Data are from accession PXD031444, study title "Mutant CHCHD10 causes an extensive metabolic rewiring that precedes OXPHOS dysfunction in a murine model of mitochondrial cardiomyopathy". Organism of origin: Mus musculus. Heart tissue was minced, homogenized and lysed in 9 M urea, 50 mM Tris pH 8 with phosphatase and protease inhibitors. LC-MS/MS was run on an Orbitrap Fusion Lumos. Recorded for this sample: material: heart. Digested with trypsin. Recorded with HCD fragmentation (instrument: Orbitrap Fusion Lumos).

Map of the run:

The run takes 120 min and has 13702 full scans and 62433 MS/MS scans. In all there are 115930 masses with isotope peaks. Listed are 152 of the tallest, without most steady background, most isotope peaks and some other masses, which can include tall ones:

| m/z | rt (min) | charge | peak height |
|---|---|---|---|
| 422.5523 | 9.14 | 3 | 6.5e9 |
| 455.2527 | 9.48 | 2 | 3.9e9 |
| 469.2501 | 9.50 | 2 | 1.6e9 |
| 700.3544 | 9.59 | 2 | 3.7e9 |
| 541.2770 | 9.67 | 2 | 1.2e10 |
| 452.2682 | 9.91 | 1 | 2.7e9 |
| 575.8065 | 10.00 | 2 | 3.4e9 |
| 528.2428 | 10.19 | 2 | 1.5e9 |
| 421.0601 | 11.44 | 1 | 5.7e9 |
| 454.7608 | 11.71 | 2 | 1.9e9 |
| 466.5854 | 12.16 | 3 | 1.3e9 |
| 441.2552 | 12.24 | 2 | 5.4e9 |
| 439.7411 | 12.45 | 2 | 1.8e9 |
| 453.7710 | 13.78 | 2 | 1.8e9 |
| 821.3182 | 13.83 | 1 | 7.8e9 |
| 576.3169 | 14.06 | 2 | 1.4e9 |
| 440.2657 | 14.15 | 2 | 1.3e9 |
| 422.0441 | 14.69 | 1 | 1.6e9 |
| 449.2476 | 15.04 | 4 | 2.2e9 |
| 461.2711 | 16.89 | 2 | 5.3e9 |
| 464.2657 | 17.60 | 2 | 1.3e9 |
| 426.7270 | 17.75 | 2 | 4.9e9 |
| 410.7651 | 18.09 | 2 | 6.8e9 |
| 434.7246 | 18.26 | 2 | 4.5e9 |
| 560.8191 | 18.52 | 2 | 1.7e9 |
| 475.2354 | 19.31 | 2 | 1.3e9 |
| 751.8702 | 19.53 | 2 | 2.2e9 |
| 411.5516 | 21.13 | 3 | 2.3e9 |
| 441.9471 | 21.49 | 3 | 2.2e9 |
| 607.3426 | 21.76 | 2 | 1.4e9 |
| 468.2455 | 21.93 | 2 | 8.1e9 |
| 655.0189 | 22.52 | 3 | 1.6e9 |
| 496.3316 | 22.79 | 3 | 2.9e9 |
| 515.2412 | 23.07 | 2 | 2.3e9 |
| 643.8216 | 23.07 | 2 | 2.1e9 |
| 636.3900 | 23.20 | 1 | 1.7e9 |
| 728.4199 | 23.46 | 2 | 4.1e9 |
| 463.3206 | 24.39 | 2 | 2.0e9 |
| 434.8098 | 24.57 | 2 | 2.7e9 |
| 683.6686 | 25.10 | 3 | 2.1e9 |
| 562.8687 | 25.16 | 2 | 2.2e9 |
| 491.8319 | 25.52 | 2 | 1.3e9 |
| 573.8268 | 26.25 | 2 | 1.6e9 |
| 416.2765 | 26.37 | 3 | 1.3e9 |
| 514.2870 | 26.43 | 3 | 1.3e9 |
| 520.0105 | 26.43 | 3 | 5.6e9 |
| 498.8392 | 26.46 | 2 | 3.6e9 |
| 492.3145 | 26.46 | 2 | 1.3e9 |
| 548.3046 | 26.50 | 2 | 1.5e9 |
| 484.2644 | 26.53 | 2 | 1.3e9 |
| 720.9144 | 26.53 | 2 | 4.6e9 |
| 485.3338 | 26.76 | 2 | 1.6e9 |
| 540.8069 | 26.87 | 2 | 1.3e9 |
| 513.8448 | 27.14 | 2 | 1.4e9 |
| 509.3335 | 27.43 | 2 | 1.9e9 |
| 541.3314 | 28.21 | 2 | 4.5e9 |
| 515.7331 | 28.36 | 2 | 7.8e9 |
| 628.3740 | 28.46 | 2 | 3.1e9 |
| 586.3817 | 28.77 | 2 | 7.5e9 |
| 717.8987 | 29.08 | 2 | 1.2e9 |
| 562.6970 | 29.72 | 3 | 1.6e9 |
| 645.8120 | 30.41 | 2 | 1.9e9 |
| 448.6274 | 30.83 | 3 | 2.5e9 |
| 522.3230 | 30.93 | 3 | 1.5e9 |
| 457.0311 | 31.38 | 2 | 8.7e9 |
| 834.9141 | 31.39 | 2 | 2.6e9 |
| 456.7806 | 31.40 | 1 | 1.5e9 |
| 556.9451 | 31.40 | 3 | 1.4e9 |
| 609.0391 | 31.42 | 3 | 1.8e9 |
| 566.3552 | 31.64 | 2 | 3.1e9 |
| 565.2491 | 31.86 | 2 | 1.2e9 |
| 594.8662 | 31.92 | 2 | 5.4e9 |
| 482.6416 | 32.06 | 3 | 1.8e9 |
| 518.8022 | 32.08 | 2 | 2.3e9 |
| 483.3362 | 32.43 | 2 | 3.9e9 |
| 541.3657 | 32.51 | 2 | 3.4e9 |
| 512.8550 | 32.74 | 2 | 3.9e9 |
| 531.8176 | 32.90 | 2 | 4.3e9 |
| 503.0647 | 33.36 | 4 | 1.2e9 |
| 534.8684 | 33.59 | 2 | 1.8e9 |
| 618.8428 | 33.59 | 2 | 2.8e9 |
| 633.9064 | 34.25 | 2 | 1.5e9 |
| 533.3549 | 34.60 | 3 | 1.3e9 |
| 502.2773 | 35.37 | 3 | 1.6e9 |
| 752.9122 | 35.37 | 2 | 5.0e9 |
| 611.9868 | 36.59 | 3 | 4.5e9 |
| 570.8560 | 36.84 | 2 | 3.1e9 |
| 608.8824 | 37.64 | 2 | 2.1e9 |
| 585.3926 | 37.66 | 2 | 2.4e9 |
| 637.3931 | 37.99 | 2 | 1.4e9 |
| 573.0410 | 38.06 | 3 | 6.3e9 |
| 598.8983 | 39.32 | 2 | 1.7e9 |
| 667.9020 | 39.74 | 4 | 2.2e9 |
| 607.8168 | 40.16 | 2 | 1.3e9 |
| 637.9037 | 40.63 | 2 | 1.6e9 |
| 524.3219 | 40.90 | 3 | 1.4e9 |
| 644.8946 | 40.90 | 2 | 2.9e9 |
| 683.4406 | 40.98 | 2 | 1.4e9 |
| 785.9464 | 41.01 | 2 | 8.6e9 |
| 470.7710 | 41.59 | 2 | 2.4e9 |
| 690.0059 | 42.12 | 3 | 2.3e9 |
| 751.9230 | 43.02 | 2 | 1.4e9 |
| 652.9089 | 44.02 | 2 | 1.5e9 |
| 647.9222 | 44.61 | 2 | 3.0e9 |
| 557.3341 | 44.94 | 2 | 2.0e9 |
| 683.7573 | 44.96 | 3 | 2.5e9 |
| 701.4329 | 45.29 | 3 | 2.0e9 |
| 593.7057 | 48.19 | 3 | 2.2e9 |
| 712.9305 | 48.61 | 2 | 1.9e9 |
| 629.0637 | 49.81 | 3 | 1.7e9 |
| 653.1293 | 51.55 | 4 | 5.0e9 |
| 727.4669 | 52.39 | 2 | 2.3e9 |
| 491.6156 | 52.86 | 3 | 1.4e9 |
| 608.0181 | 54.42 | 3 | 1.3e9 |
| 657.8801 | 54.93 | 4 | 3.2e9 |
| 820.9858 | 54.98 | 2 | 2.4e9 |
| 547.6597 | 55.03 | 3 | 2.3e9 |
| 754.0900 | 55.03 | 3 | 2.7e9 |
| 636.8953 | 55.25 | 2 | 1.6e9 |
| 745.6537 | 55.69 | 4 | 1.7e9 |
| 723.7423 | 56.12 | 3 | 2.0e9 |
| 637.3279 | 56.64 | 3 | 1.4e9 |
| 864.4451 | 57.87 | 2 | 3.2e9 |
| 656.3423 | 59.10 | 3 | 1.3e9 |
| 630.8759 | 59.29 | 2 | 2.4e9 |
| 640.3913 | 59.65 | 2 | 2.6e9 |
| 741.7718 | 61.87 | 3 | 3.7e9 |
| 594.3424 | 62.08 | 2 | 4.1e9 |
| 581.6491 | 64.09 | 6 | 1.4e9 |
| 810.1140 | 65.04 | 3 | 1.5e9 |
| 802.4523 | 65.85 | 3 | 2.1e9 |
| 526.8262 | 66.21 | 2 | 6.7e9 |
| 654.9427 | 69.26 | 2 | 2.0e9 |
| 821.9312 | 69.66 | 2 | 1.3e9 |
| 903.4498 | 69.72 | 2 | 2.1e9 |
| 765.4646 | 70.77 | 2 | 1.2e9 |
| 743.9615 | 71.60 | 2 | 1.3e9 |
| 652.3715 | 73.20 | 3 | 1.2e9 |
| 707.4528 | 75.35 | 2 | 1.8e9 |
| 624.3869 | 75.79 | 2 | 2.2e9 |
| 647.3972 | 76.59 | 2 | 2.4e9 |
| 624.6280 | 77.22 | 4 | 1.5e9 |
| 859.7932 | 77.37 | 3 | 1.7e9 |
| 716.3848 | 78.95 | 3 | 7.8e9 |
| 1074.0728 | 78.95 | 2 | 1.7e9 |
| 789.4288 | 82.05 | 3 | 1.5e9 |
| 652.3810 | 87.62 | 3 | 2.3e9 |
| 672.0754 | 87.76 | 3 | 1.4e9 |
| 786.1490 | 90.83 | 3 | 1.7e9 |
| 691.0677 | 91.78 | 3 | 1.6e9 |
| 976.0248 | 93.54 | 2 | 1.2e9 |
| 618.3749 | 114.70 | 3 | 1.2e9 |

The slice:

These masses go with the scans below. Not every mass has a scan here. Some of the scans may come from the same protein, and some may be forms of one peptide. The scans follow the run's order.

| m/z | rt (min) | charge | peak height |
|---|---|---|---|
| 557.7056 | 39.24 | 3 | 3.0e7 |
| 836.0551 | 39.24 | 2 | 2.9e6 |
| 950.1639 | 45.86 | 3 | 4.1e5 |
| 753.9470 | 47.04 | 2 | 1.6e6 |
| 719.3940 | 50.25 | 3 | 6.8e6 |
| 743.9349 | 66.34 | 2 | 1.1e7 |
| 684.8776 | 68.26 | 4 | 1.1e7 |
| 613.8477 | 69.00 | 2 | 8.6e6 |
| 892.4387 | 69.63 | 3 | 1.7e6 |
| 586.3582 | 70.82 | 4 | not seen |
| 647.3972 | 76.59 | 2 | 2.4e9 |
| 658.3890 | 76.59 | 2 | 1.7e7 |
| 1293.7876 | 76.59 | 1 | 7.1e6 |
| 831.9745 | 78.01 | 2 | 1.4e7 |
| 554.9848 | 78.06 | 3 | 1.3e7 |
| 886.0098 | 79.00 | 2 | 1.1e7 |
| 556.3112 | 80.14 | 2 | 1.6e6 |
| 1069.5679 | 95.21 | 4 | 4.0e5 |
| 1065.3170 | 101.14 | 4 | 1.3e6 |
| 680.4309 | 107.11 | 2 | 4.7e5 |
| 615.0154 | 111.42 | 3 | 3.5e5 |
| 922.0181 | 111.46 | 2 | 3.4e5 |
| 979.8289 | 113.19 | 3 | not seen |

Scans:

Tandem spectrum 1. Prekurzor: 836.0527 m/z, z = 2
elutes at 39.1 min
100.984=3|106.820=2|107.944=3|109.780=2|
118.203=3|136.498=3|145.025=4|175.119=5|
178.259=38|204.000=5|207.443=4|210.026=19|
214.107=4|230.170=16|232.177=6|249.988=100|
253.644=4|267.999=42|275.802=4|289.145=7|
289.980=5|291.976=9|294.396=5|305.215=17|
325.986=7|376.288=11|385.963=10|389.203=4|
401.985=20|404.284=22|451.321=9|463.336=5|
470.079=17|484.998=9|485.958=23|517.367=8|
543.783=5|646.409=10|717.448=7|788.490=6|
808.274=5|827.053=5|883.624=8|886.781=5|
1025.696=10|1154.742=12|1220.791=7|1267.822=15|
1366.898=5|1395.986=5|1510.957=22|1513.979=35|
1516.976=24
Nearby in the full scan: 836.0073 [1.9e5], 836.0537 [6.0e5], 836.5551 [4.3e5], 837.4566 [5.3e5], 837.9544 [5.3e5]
Identified fragments: 451.321 = y1 +K[+304.2071] | 883.624 = y2 +K[+304.2071] | 1025.696 = y4 +AA | 1154.742 = y5 +E | 1267.822 = y6 +I | 404.284 = b1 +[+304.2071]-V | 517.367 = b2 +I | 646.409 = b3 +E | 717.448 = b4 +A | 788.490 = b5 +A | 1220.791 = b6 +K[+304.2071] | 376.288 = a1 | 827.053 = parent-H2O++ | 305.215 = intact tag
Plausible peptides: {"[+304.2071]-VIEAAK[+304.2071]K[+304.2071]": 0.99}
From: Hydroxyacylglutathione hydrolase, mitochondrial (Hagh, Q99KB8)

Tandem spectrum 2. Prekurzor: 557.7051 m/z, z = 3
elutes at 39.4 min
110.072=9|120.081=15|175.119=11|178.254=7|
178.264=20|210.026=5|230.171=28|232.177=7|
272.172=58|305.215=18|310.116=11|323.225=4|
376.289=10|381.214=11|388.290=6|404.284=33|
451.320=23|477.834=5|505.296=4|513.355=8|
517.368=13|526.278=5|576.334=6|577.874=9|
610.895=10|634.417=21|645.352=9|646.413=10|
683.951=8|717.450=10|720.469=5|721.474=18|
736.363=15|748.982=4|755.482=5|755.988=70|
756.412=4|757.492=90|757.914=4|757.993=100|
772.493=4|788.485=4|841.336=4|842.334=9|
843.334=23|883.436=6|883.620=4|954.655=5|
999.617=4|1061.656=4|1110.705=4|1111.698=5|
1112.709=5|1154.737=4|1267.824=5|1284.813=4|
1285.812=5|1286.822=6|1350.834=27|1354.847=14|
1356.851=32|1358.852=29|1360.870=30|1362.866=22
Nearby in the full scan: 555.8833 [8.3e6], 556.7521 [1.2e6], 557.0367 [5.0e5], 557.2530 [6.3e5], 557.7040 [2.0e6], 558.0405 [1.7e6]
The same neutral mass as scan 1, at another charge and at about the same time. The peaks in common include scan 1's b2, b3, b4, b5, y1, y2, y5 and y6.
Identified fragments: 451.320 = y1 +K[+304.2071] | 883.620 = y2 +K[+304.2071] | 954.655 = y3 +A | 477.834 = y3++ | 513.355 = y4++ +A | 1154.737 = y5 +E | 577.874 = y5++ | 1267.824 = y6 +I | 634.417 = y6++ | 404.284 = b1 +[+304.2071]-V | 517.368 = b2 +I | 646.413 = b3 +E | 717.450 = b4 +A | 788.485 = b5 +A | 610.895 = b6++ +K[+304.2071] | 376.289 = a1 | 305.215 = intact tag
Plausible peptides: {"[+304.2071]-VIEAAK[+304.2071]K[+304.2071]": 0.99}
From: Hydroxyacylglutathione hydrolase, mitochondrial (Hagh, Q99KB8)

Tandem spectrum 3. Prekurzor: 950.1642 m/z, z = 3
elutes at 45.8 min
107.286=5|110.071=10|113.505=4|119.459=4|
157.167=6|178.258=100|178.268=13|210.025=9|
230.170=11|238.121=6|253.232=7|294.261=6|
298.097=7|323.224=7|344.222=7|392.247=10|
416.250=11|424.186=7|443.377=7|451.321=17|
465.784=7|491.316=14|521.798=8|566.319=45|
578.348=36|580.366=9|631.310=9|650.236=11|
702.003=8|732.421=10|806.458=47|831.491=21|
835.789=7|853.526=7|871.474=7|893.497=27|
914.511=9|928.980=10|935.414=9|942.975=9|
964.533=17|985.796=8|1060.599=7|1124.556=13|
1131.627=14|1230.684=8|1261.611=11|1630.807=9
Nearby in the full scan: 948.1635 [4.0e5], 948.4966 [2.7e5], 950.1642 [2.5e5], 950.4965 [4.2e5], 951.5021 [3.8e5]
Identified fragments: 451.321 = y1 +K[+304.2071] | 580.366 = y2 +E | 806.458 = y4 +PE | 893.497 = y5 +S | 964.533 = y6 +A | 1124.556 = y7 +C[+57.0215] | 1261.611 = y8 +H | 631.310 = y8++ | 392.247 = b1 +[+304.2071]-S | 491.316 = b2 +V | 578.348 = b3 +S | 732.421 = b5 +PG | 831.491 = b6 +V | 1060.599 = b8 +TQ | 1131.627 = b9 +A | 1230.684 = b10 +V | 942.975 = b15++ | 298.097 = int(HC[+57.0215]) | 110.071 = imm H
Plausible peptides: {"[+304.2071]-SVSPGVTQAVVEEHC[+57.0215]ASPEEK[+304.2071]": 0.99}
From: Microtubule-associated protein 1B (Map1b, P14873)

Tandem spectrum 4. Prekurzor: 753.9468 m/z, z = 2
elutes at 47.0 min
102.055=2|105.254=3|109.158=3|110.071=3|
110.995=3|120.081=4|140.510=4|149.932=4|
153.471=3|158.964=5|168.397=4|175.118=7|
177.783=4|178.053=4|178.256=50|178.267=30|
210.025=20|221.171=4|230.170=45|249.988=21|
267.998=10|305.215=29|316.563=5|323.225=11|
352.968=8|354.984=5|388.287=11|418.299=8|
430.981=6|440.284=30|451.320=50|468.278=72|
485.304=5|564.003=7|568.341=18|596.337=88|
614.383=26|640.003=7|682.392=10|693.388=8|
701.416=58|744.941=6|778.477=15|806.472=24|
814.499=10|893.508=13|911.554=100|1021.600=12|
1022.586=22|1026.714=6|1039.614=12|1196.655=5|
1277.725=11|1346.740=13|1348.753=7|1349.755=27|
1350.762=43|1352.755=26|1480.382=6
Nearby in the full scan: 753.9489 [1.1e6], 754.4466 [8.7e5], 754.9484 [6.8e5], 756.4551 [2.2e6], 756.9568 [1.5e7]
Identified fragments: 451.320 = y1 +K[+304.2071] | 614.383 = y2 +Y | 701.416 = y3 +S | 814.499 = y4 +I | 911.554 = y5 +P | 1039.614 = y6 +Q | 468.278 = b1 +[+304.2071]-Y | 596.337 = b2 +Q | 693.388 = b3 +P | 806.472 = b4 +I | 893.508 = b5 +S | 1021.600 = y6-H2O | 1022.586 = y6-NH3 | 440.284 = a1 | 568.341 = a2 | 778.477 = a4 | 744.941 = parent-H2O++ | 305.215 = intact tag
Plausible peptides: {"[+304.2071]-YQPISYK[+304.2071]": 0.99}
From: Alpha-amylase 1 (Amy1, P00687) (or a close relative)

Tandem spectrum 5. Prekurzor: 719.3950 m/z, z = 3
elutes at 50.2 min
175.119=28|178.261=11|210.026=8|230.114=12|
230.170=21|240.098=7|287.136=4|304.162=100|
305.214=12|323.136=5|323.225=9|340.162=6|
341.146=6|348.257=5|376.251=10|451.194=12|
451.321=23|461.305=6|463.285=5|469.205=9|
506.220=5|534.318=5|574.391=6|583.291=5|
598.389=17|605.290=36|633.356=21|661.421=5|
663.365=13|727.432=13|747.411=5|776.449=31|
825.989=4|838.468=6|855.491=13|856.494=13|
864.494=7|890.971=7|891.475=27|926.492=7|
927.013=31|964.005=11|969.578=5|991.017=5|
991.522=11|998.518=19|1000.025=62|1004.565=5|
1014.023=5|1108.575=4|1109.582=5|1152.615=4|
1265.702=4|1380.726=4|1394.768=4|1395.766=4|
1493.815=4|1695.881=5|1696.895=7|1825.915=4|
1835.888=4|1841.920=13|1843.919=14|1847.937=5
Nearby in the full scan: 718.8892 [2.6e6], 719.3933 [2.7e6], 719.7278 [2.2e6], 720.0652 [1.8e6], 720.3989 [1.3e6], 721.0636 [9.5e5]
Identified fragments: 175.119 = y1 +R | 304.162 = y2 +E | 506.220 = y4 +SD | 605.290 = y5 +V | 1152.615 = y7 +K[+304.2071]D | 1265.702 = y8 +I | 633.356 = y8++ | 1380.726 = y9 +D | 1493.815 = y10 +L | 747.411 = y10++ | 890.971 = y13++ +SAE | 376.251 = b1 +[+304.2071]-A | 463.285 = b2 +S | 534.318 = b3 +A | 663.365 = b4 +E | 776.449 = b5 +L | 891.475 = b6 +D | 1004.565 = b7 +I | 825.989 = b10++ +K[+304.2071]DV | 927.013 = b12++ +SD | 287.136 = y2-NH3 | 348.257 = a1 | 661.421 = int(DIK[+304.2071]) | 305.214 = intact tag
Plausible peptides: {"[+304.2071]-ASAELDIK[+304.2071]DVSDER": 0.99}
From: Microtubule-associated protein 1B (Map1b, P14873)

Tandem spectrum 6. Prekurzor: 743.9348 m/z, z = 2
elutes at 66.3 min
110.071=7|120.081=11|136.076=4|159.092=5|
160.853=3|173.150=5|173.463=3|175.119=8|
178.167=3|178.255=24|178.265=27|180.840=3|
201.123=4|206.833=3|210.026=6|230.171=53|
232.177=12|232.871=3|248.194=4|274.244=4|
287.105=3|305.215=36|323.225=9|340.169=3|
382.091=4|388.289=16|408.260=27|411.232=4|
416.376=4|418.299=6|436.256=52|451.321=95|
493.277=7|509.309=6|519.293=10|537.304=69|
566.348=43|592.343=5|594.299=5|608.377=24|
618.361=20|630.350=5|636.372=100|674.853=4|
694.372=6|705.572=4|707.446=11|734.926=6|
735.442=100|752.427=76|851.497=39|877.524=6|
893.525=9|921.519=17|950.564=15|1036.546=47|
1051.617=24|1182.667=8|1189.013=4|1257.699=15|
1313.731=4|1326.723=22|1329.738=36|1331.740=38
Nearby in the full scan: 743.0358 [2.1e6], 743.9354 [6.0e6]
Identified fragments: 451.321 = y1 +K[+304.2071] | 566.348 = y2 +D | 752.427 = y3 +W | 851.497 = y4 +V | 950.564 = y5 +V | 1051.617 = y6 +T | 436.256 = b1 +[+304.2071]-M | 537.304 = b2 +T | 636.372 = b3 +V | 735.442 = b4 +V | 921.519 = b5 +W | 1036.546 = b6 +D | 519.293 = b2-H2O | 618.361 = b3-H2O | 408.260 = a1 | 509.309 = a2 | 608.377 = a3 | 707.446 = a4 | 893.525 = a5 | 734.926 = parent-H2O++ | 201.123 = int(TV) | 159.092 = imm W | 305.215 = intact tag
Plausible peptides: {"[+304.2071]-MTVVWDK[+304.2071]": 0.99}
From: Dihydropyrimidinase-related protein 1 (Crmp1, P97427)

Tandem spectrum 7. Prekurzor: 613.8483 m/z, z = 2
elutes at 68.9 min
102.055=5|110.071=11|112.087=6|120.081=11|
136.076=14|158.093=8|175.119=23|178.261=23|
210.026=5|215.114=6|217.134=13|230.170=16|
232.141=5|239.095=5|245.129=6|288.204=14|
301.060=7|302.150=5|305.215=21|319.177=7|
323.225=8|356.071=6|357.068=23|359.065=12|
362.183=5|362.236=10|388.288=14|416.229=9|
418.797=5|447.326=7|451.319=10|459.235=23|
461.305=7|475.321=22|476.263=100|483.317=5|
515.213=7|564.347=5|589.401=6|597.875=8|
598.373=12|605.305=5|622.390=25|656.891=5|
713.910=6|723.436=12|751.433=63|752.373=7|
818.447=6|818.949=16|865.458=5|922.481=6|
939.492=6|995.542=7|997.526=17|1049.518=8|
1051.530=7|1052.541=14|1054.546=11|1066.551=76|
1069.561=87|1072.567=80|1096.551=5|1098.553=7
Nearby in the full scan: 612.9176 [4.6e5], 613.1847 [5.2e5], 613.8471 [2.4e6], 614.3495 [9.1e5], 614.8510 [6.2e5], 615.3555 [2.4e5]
Identified fragments: 175.119 = y1 +R | 232.141 = y2 +G | 476.263 = y4 +PF | 605.305 = y5 +E | 752.373 = y6 +F | 865.458 = y7 +I | 362.236 = b1 +[+304.2071]-G | 475.321 = b2 +I | 622.390 = b3 +F | 751.433 = b4 +E | 158.093 = y1-NH3 | 215.114 = y2-NH3 | 362.183 = y3-NH3 | 459.235 = y4-NH3 | 447.326 = a2 | 723.436 = a4 | 302.150 = int(PFG) | 102.055 = imm E | 112.087 = imm R-NH3 | 120.081 = imm F | 305.215 = intact tag
Plausible peptides: {"[+304.2071]-GIFEPFGR": 0.99}
From: RNA-binding protein 39 (Rbm39, Q8VH51)

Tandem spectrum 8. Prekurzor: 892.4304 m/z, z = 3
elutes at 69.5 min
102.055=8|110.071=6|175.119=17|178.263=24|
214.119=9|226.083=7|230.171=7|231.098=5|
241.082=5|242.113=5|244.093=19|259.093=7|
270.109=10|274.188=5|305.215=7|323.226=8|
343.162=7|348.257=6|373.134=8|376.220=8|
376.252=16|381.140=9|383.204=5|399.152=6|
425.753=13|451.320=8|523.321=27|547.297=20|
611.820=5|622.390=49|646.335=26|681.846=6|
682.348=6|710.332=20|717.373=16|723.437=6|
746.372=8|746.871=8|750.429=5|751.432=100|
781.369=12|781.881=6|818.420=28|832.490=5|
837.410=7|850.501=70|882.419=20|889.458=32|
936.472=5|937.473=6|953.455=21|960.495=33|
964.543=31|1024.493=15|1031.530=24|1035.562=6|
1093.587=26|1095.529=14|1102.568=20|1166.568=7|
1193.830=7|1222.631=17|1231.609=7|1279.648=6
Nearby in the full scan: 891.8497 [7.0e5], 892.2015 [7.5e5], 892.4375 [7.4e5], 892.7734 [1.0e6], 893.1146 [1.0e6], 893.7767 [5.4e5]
Identified fragments: 175.119 = y1 +R | 274.188 = y2 +V | 710.332 = y6 | 781.369 = y7 +A | 882.419 = y8 +T | 953.455 = y9 +A | 1024.493 = y10 +A | 1095.529 = y11 +A | 1166.568 = y12 +A | 376.252 = b1 +[+304.2071]-A | 523.321 = b2 +F | 622.390 = b3 +V | 751.432 = b4 +E | 850.501 = b5 +V | 964.543 = b6 +N | 1093.587 = b7 +E | 1222.631 = b8 +E | 1279.648 = b9 +G | 646.335 = y6-CH4SO | 717.373 = y7-CH4SO | 818.420 = y8-CH4SO | 889.458 = y9-CH4SO | 960.495 = y10-CH4SO | 1031.530 = y11-CH4SO | 1102.568 = y12-CH4SO | 1231.609 = y13-CH4SO | 832.490 = b5-H2O | 348.257 = a1 | 723.437 = a4 | 214.119 = int(VN) | 226.083 = int(NE-H2O) | 231.098 = int(TE) | 241.082 = int(EE-H2O) | 244.093 = int(NE) | 259.093 = int(EE) | 343.162 = int(EVN) | 373.134 = int(NEE) | 102.055 = imm E | 305.215 = intact tag
Plausible peptides: {"[+304.2071]-AFVEVNEEGTEAAAATAGMM[+15.9949]TVR": 0.50, "[+304.2071]-AFVEVNEEGTEAAAATAGM[+15.9949]MTVR": 0.40}
These differ only in where the modification sits.
From: Serpin B6 (Serpinb6, Q60854)

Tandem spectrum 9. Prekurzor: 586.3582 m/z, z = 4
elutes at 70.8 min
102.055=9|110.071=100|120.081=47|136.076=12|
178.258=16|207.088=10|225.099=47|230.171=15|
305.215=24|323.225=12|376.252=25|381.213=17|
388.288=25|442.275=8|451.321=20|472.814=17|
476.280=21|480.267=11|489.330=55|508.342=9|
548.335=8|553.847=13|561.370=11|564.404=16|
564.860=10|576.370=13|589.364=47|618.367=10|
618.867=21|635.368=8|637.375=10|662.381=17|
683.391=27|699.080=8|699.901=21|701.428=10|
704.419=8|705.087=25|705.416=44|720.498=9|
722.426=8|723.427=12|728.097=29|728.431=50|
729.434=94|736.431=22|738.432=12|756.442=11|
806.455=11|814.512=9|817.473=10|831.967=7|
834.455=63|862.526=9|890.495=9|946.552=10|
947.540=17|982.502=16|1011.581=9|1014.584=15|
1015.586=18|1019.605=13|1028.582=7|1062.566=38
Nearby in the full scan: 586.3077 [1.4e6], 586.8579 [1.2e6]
Identified fragments: 451.321 = y1 +K[+304.2071] | 564.404 = y2 +L | 720.498 = y4 +GV | 489.330 = y6++ +TR | 553.847 = y7++ +E | 618.367 = y8++ +E | 699.901 = y9++ +Y | 756.442 = y10++ +I | 472.814 = b6++ | 618.867 = b8++ +YE | 683.391 = b9++ +E | 946.552 = b14++ | 701.428 = b4-NH3 | 814.512 = b5-NH3 | 831.967 = b12-NH3++ | 102.055 = imm E | 136.076 = imm Y | 305.215 = intact tag
Plausible peptides: {"[+304.2071]-RISGLIYEETRGVLK[+304.2071]": 0.99}
From: Histone H4 (H4c1, P62806)

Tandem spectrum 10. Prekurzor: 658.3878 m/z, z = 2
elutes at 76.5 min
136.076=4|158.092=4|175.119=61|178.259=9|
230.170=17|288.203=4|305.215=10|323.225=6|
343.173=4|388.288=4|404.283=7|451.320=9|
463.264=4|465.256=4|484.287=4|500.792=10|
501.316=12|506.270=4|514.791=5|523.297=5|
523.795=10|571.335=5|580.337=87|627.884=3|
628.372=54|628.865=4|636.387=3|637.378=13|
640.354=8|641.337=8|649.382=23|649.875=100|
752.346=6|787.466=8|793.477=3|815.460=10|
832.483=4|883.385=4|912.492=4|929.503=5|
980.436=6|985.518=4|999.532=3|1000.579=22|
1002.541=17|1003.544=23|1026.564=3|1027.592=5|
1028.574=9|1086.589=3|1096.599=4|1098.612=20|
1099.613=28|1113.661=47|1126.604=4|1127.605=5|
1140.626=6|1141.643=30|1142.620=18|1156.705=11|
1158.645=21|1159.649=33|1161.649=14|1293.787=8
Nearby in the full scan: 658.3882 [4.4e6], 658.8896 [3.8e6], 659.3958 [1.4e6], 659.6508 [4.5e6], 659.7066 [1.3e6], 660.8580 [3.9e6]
Identified fragments: 175.119 = y1 +R | 288.203 = y2 +I | 501.316 = y4 +NV | 912.492 = y7 +FLE[+21.9819] | 404.283 = b1 +[+304.2071]-V | 815.460 = b4 +FLE[+21.9819] | 929.503 = b5 +N | 1028.574 = b6 +V | 158.092 = y1-NH3 | 484.287 = y4-NH3 | 787.466 = a4 | 1000.579 = a6 | 649.382 = parent-H2O++ | 649.875 = parent-NH3++ | 305.215 = intact tag
Plausible peptides: {"[+304.2071]-VFLENVIR plus a sodium ion in place of a proton (+21.982 Da), site not determined": 0.90}
From: Histone H4 (H4c1, P62806)

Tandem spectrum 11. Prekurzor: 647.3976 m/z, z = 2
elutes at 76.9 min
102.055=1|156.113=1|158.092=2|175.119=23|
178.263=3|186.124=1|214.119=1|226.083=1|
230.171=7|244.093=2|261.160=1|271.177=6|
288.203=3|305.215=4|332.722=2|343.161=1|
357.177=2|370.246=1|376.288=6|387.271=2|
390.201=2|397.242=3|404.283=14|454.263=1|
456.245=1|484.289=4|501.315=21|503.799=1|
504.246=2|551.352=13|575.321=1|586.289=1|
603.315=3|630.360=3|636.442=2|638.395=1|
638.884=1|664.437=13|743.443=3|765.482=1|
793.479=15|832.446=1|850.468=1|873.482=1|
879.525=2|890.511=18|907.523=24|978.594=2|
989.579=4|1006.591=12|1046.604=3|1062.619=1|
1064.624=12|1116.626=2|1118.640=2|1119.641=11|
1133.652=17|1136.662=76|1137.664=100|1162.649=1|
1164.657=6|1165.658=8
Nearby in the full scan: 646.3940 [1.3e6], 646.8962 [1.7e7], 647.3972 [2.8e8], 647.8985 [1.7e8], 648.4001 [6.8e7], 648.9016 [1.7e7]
Against scan 10, this peptide measures about 21.98 Da lighter. Shared peaks include that scan's b1, y1, y2 and y4. Moved by the same mass: scan 10's b4 to 793.479, b5 to 907.523, b6 to 1006.591, y7 to 890.511.
Identified fragments: 175.119 = y1 +R | 288.203 = y2 +I | 387.271 = y3 +V | 501.315 = y4 +N | 630.360 = y5 +E | 743.443 = y6 +L | 890.511 = y7 +F | 404.283 = b1 +[+304.2071]-V | 551.352 = b2 +F | 664.437 = b3 +L | 793.479 = b4 +E | 907.523 = b5 +N | 1006.591 = b6 +V | 158.092 = y1-NH3 | 271.177 = y2-NH3 | 370.246 = y3-NH3 | 484.289 = y4-NH3 | 873.482 = y7-NH3 | 376.288 = a1 | 636.442 = a3 | 765.482 = a4 | 879.525 = a5 | 978.594 = a6 | 638.395 = parent-H2O++ | 638.884 = parent-NH3++ | 186.124 = int(NV-CO) | 214.119 = int(NV) | 226.083 = int(EN-H2O) | 244.093 = int(EN) | 261.160 = int(FL) | 343.161 = int(ENV) | 357.177 = int(LEN) | 390.201 = int(FLE) | 456.245 = int(LENV) | 504.246 = int(FLEN) | 102.055 = imm E | 305.215 = intact tag
Plausible peptides: {"[+304.2071]-VFLENVIR": 0.99}
From: Histone H4 (H4c1, P62806)

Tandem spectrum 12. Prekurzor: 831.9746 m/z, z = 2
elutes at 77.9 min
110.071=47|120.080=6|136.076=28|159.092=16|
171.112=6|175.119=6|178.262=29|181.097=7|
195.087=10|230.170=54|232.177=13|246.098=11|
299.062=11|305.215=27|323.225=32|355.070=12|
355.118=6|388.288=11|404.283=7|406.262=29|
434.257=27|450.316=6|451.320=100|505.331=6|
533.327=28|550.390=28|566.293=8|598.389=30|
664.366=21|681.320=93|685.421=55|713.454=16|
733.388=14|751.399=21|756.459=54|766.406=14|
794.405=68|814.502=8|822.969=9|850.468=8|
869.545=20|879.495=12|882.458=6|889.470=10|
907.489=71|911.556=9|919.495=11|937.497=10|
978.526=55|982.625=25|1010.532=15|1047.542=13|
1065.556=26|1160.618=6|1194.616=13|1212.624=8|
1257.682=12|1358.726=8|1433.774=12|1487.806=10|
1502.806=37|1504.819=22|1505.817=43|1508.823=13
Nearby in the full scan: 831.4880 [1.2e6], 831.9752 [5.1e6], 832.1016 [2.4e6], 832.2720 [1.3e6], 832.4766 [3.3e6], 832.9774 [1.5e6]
Identified fragments: 451.320 = y1 +K[+304.2071] | 598.389 = y2 +F | 685.421 = y3 +S | 756.459 = y4 +A | 869.545 = y5 +L | 982.625 = y6 +L | 1257.682 = y8 +C[+57.0215]D | 406.262 = b1 +[+304.2071]-T | 566.293 = b2 +C[+57.0215] | 681.320 = b3 +D | 794.405 = b4 +L | 907.489 = b5 +L | 978.526 = b6 +A | 1065.556 = b7 +S | 1212.624 = b8 +F | 889.470 = b5-H2O | 1047.542 = b7-H2O | 1194.616 = b8-H2O | 766.406 = a4 | 879.495 = a5 | 822.969 = parent-H2O++ | 120.080 = imm F | 305.215 = intact tag
Plausible peptides: {"[+304.2071]-TC[+57.0215]DLLASFK[+304.2071]": 0.99}
From: Serpin B6 (Serpinb6, Q60854)

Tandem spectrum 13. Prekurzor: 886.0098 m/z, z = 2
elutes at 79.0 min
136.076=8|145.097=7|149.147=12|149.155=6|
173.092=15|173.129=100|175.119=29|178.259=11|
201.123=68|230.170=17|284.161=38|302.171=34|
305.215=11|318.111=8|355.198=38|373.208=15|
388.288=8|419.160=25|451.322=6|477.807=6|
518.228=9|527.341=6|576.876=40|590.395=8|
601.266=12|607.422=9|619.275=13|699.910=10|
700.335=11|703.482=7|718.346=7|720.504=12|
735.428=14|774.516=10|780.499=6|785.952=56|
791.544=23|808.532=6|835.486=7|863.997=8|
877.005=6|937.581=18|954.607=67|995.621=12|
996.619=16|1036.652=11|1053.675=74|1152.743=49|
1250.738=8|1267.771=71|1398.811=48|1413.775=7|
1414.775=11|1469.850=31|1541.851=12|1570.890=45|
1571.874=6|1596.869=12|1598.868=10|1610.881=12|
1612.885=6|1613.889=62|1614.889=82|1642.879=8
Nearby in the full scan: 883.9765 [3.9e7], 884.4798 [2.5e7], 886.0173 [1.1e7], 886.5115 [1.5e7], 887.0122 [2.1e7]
Identified fragments: 175.119 = y1 +R | 607.422 = y2 +K[+304.2071] | 720.504 = y3 +L | 791.544 = y4 +A | 954.607 = y5 +Y | 1053.675 = y6 +V | 527.341 = y6++ | 1152.743 = y7 +V | 576.876 = y7++ | 1267.771 = y8 +D | 1398.811 = y9 +M | 699.910 = y9++ | 1469.850 = y10 +A | 735.428 = y10++ | 1570.890 = y11 +T | 785.952 = y11++ | 835.486 = y12++ +V | 201.123 = b2 +TV | 302.171 = b3 +T | 373.208 = b4 +A | 619.275 = b6 +MD | 718.346 = b7 +V | 590.395 = y2-NH3 | 703.482 = y3-NH3 | 774.516 = y4-NH3 | 937.581 = y5-NH3 | 1036.652 = y6-NH3 | 1250.738 = y8-NH3 | 284.161 = b3-H2O | 355.198 = b4-H2O | 601.266 = b6-H2O | 700.335 = b7-H2O | 173.129 = a2 | 877.005 = parent-H2O++ | 145.097 = int(TA-CO) | 173.092 = int(TA) | 318.111 = int(AMD) | 419.160 = int(TAMD) | 780.499 = int(YALK[+304.2071]) | 136.076 = imm Y | 305.215 = intact tag
Plausible peptides: {"TVTAMDVVYALK[+304.2071]R": 0.99}
From: Histone H4 (H4c1, P62806)

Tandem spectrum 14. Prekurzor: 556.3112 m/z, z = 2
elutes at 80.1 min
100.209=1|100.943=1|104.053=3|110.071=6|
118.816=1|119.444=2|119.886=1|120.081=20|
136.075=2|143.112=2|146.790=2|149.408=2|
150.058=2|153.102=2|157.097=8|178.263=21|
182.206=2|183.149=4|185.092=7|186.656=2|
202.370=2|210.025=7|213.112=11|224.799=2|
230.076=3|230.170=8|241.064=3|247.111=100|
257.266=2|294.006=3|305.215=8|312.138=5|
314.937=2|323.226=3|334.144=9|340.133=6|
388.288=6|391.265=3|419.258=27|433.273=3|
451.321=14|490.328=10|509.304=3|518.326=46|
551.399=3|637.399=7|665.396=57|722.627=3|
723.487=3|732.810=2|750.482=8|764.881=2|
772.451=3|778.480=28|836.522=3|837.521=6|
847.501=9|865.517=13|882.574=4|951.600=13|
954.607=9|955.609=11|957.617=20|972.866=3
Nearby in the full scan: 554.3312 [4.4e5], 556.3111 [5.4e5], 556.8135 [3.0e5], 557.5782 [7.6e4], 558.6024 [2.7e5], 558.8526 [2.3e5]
Identified fragments: 150.058 = y1 +M | 247.111 = y2 +P | 334.144 = y3 +S | 419.258 = b1 +[+304.2071]-N | 518.326 = b2 +V | 665.396 = b3 +F | 778.480 = b4 +L | 865.517 = b5 +S | 847.501 = b5-H2O | 391.265 = a1 | 490.328 = a2 | 637.399 = a3 | 750.482 = a4 | 837.521 = a5 | 157.097 = int(SP-CO) | 185.092 = int(SP) | 104.053 = imm M | 120.081 = imm F | 305.215 = intact tag
Plausible peptides: {"[+304.2071]-NVFLSPM": 0.98}
From: Serpin B6 (Serpinb6, Q60854)

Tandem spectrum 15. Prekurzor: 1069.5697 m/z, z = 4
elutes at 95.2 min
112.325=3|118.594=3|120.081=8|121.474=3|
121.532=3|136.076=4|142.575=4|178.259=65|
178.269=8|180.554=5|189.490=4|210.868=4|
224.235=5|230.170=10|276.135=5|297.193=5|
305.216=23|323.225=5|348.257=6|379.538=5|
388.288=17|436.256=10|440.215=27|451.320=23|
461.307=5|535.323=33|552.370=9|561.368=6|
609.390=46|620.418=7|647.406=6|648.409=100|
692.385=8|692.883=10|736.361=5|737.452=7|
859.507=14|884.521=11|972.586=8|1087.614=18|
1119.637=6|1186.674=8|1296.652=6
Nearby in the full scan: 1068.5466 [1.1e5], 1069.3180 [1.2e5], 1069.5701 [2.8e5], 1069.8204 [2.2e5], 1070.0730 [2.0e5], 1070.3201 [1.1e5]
Identified fragments: 451.320 = y1 +K[+304.2071] | 552.370 = y2 +T | 609.390 = y3 +G | 737.452 = y4 +Q | 884.521 = y5 +F | 436.256 = b1 +[+304.2071]-M | 535.323 = b2 +V | 648.409 = b3 +I | 859.507 = b6 +PGG | 972.586 = b7 +I | 1087.614 = b8 +D | 1186.674 = b9 +V | 1119.637 = b15++ | 620.418 = a3 | 276.135 = int(FQ) | 440.215 = int(PGGID) | 561.368 = int(QK[+304.2071]) | 120.081 = imm F | 136.076 = imm Y | 305.216 = intact tag
Plausible peptides: {"[+304.2071]-MVIPGGIDVNTYLQK[+304.2071]PSQGM[+15.9949]TSADDFFQGTK[+304.2071] with an M+1 precursor": 0.80, "[+304.2071]-MVIPGGIDVNTYLQK[+304.2071]P[+15.9949]SQGMTSADDFFQGTK[+304.2071] with an M+1 precursor": 0.10}
These differ only in where the modification sits.
From: Dihydropyrimidinase-related protein 1 (Crmp1, P97427)

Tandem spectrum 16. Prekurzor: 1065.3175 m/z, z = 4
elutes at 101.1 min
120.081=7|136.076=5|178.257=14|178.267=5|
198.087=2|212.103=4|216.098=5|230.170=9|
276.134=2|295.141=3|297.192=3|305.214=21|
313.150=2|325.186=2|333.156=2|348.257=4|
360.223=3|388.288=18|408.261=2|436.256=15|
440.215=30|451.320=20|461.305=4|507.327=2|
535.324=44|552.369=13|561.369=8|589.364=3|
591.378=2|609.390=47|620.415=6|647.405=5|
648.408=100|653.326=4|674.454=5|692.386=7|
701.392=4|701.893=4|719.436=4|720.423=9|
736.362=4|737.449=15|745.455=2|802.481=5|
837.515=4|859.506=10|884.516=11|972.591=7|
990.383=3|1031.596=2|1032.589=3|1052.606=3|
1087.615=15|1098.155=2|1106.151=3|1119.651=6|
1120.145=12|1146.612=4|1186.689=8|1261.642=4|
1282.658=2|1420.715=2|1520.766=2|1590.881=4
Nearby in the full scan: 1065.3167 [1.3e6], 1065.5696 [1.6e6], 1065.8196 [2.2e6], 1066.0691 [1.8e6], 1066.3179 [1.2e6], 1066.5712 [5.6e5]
Identified fragments: 451.320 = y1 +K[+304.2071] | 552.369 = y2 +T | 609.390 = y3 +G | 737.449 = y4 +Q | 884.516 = y5 +F | 1146.612 = y7 +DF | 1261.642 = y8 +D | 1520.766 = y11 +TSA | 436.256 = b1 +[+304.2071]-M | 535.324 = b2 +V | 648.408 = b3 +I | 745.455 = b4 +P | 802.481 = b5 +G | 859.506 = b6 +G | 972.591 = b7 +I | 1087.615 = b8 +D | 1186.689 = b9 +V | 1119.651 = b15++ | 591.378 = y3-H2O | 719.436 = y4-H2O | 720.423 = y4-NH3 | 360.223 = y4-H2O++ | 1282.658 = y18-NH3++ | 1420.715 = y20-NH3++ | 408.261 = a1 | 507.327 = a2 | 620.415 = a3 | 198.087 = int(NT-H2O) | 212.103 = int(PGG) | 216.098 = int(NT) | 276.134 = int(FQ) | 295.141 = int(PSQ-H2O) | 313.150 = int(PSQ) | 325.186 = int(IPGG) | 333.156 = int(FQG) | 440.215 = int(PGGID) | 561.369 = int(QK[+304.2071]) | 674.454 = int(LQK[+304.2071]) | 837.515 = int(YLQK[+304.2071]) | 120.081 = imm F | 136.076 = imm Y | 305.214 = intact tag | 1120.145 = b15++ M+1
Plausible peptides: {"[+304.2071]-MVIPGGIDVNTYLQK[+304.2071]PSQGMTSADDFFQGTK[+304.2071]": 0.99}
From: Dihydropyrimidinase-related protein 1 (Crmp1, P97427)

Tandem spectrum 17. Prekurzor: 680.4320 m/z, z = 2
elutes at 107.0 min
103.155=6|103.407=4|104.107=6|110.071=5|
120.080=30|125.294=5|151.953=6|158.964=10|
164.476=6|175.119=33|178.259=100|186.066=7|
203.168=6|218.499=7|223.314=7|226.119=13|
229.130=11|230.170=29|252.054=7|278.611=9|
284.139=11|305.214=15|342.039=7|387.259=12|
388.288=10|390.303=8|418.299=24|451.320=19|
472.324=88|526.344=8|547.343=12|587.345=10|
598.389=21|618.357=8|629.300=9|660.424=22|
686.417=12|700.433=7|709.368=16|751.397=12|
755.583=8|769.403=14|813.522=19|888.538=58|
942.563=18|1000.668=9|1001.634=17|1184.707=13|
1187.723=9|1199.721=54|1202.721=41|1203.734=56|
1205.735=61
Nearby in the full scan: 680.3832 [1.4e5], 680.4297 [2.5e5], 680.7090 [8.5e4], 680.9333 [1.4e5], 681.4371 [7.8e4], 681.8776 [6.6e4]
Identified fragments: 175.119 = y1 +R | 472.324 = y4 +LLA | 587.345 = y5 +D | 700.433 = y6 +I | 813.522 = y7 +L | 942.563 = y8 +E | 418.299 = b1 +[+304.2071]-L | 547.343 = b2 +E | 660.424 = b3 +L | 888.538 = b5 +ID | 1001.634 = b6 +L | 229.130 = y2-NH3 | 390.303 = a1 | 305.214 = intact tag
Plausible peptides: {"[+304.2071]-LELIDLLAR": 0.99}
From: Protein furry homolog (Fry, E9Q8I9)

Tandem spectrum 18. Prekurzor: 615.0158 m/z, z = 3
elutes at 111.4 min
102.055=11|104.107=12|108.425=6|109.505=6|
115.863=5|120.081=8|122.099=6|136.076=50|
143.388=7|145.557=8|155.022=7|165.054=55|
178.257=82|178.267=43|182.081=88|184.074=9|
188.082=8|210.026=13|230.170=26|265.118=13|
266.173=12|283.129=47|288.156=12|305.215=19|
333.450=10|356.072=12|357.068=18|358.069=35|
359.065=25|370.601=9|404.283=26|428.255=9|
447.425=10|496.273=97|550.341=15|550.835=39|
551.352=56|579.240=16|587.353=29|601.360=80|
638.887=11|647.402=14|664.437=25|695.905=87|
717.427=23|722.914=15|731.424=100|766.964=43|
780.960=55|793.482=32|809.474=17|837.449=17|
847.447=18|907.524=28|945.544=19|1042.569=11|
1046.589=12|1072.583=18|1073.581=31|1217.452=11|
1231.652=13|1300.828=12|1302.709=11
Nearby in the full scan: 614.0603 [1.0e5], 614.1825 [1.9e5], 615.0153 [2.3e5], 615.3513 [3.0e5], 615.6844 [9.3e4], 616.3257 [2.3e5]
Relative to scan 11, the neutral mass is about 549.24 Da heavier. Recurring here: that scan's b1, b2, b3, b4 and b5. Shifted by that mass: that scan's y2 to 837.449 (y7 here).
Identified fragments: 182.081 = y1 +Y | 283.129 = y2 +T | 837.449 = y7 | 404.283 = b1 +[+304.2071]-V | 551.352 = b2 +F | 664.437 = b3 +L | 793.482 = b4 +E | 907.524 = b5 +N | 695.905 = b9++ | 731.424 = b10++ +A | 780.960 = b11++ +V | 265.118 = y2-H2O | 722.914 = b10-NH3++ | 102.055 = imm E | 120.081 = imm F | 136.076 = imm Y | 305.215 = intact tag
Plausible peptides: {"[+304.2071]-VFLENVIRDAVTY": 0.99}
From: Histone H4 (H4c1, P62806)

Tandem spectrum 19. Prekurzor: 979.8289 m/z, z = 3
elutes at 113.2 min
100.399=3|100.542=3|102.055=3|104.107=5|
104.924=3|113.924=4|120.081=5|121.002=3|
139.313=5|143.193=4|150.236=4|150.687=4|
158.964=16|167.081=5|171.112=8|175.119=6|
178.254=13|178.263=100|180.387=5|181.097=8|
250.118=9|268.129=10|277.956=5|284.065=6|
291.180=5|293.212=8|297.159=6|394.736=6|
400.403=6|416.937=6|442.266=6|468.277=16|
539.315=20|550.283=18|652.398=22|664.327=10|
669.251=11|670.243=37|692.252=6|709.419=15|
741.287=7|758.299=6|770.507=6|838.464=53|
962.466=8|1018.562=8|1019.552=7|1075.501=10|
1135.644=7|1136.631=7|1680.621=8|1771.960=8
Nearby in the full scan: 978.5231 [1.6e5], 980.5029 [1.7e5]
Identified fragments: 175.119 = y1 +R | 550.283 = y4 +PFM | 664.327 = y5 +N | 1075.501 = y8 +FTY | 468.277 = b1 +[+304.2071]-Y | 539.315 = b2 +A | 652.398 = b3 +I | 709.419 = b4 +G | 838.464 = b5 +E | 1135.644 = b8 +PTV | 1018.562 = b7-H2O | 102.055 = imm E | 120.081 = imm F
Plausible peptides: {"[+304.2071]-YAIGEPTVPSTLAEEFTYNPFMR": 0.90}
From: Hydroxyacylglutathione hydrolase, mitochondrial (Hagh, Q99KB8)

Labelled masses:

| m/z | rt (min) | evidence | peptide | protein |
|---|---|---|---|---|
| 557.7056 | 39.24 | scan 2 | [+304.2071]-VIEAAK[+304.2071]K[+304.2071] | Hagh |
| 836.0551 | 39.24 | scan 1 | [+304.2071]-VIEAAK[+304.2071]K[+304.2071] | Hagh |
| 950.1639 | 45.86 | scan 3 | [+304.2071]-SVSPGVTQAVVEEHC[+57.0215]ASPEEK[+304.2071] | Map1b |
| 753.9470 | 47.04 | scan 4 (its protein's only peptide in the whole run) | [+304.2071]-YQPISYK[+304.2071] | Amy1 (or a close relative) (rests on one peptide) |
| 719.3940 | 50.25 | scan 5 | [+304.2071]-ASAELDIK[+304.2071]DVSDER | Map1b |
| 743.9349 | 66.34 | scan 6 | [+304.2071]-MTVVWDK[+304.2071] | Crmp1 |
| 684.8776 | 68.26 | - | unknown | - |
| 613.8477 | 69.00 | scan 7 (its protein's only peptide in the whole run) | [+304.2071]-GIFEPFGR | Rbm39 (rests on one peptide) |
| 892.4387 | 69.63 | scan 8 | [+304.2071]-AFVEVNEEGTEAAAATAGMM[+15.9949]TVR (site uncertain) | Serpinb6 |
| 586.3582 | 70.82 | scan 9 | [+304.2071]-RISGLIYEETRGVLK[+304.2071] | H4c1 |
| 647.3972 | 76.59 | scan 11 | [+304.2071]-VFLENVIR | H4c1 |
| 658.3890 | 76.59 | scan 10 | [+304.2071]-VFLENVIR + a sodium ion in place of a proton (+21.982 Da) (site open) | H4c1 |
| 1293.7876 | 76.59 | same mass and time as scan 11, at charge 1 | [+304.2071]-VFLENVIR | H4c1 |
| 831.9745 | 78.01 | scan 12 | [+304.2071]-TC[+57.0215]DLLASFK[+304.2071] | Serpinb6 |
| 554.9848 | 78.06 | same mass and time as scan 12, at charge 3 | [+304.2071]-TC[+57.0215]DLLASFK[+304.2071] | Serpinb6 |
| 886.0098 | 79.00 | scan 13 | TVTAMDVVYALK[+304.2071]R | H4c1 |
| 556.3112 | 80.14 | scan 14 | [+304.2071]-NVFLSPM | Serpinb6 |
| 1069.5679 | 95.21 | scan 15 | [+304.2071]-MVIPGGIDVNTYLQK[+304.2071]PSQGM[+15.9949]TSADDFFQGTK[+304.2071] with an M+1 precursor (site uncertain) | Crmp1 |
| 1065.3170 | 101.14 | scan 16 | [+304.2071]-MVIPGGIDVNTYLQK[+304.2071]PSQGMTSADDFFQGTK[+304.2071] | Crmp1 |
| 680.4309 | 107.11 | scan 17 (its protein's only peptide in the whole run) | [+304.2071]-LELIDLLAR | Fry (rests on one peptide) |
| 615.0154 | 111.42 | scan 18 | [+304.2071]-VFLENVIRDAVTY | H4c1 |
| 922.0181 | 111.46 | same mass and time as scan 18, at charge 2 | [+304.2071]-VFLENVIRDAVTY | H4c1 |
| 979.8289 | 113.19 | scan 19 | [+304.2071]-YAIGEPTVPSTLAEEFTYNPFMR | Hagh |

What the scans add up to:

- Scans 1, 2 and 19: 2 peptides of Hydroxyacylglutathione hydrolase, mitochondrial (Hagh, Q99KB8). These scans cover residues 85-91 and 253-275 of its 309 residues.
- Scans 3 and 5: 2 peptides of Microtubule-associated protein 1B (Map1b, P14873). These scans cover residues 1232-1245 and 1291-1311 of its 2464 residues.
- Scans 6, 15 and 16: 2 peptides of Dihydropyrimidinase-related protein 1 (Crmp1, P97427). These scans cover residues 64-94 and 362-368 of its 572 residues.
- Scans 8, 12 and 14: 3 peptides of Serpin B6 (Serpinb6, Q60854). These scans cover residues 26-32, 101-109 and 321-343 of its 378 residues.
- Scans 9, 10, 11, 13 and 18: 4 peptides of Histone H4 (H4c1, P62806). These scans cover residues 46-73 and 81-93 of its 103 residues.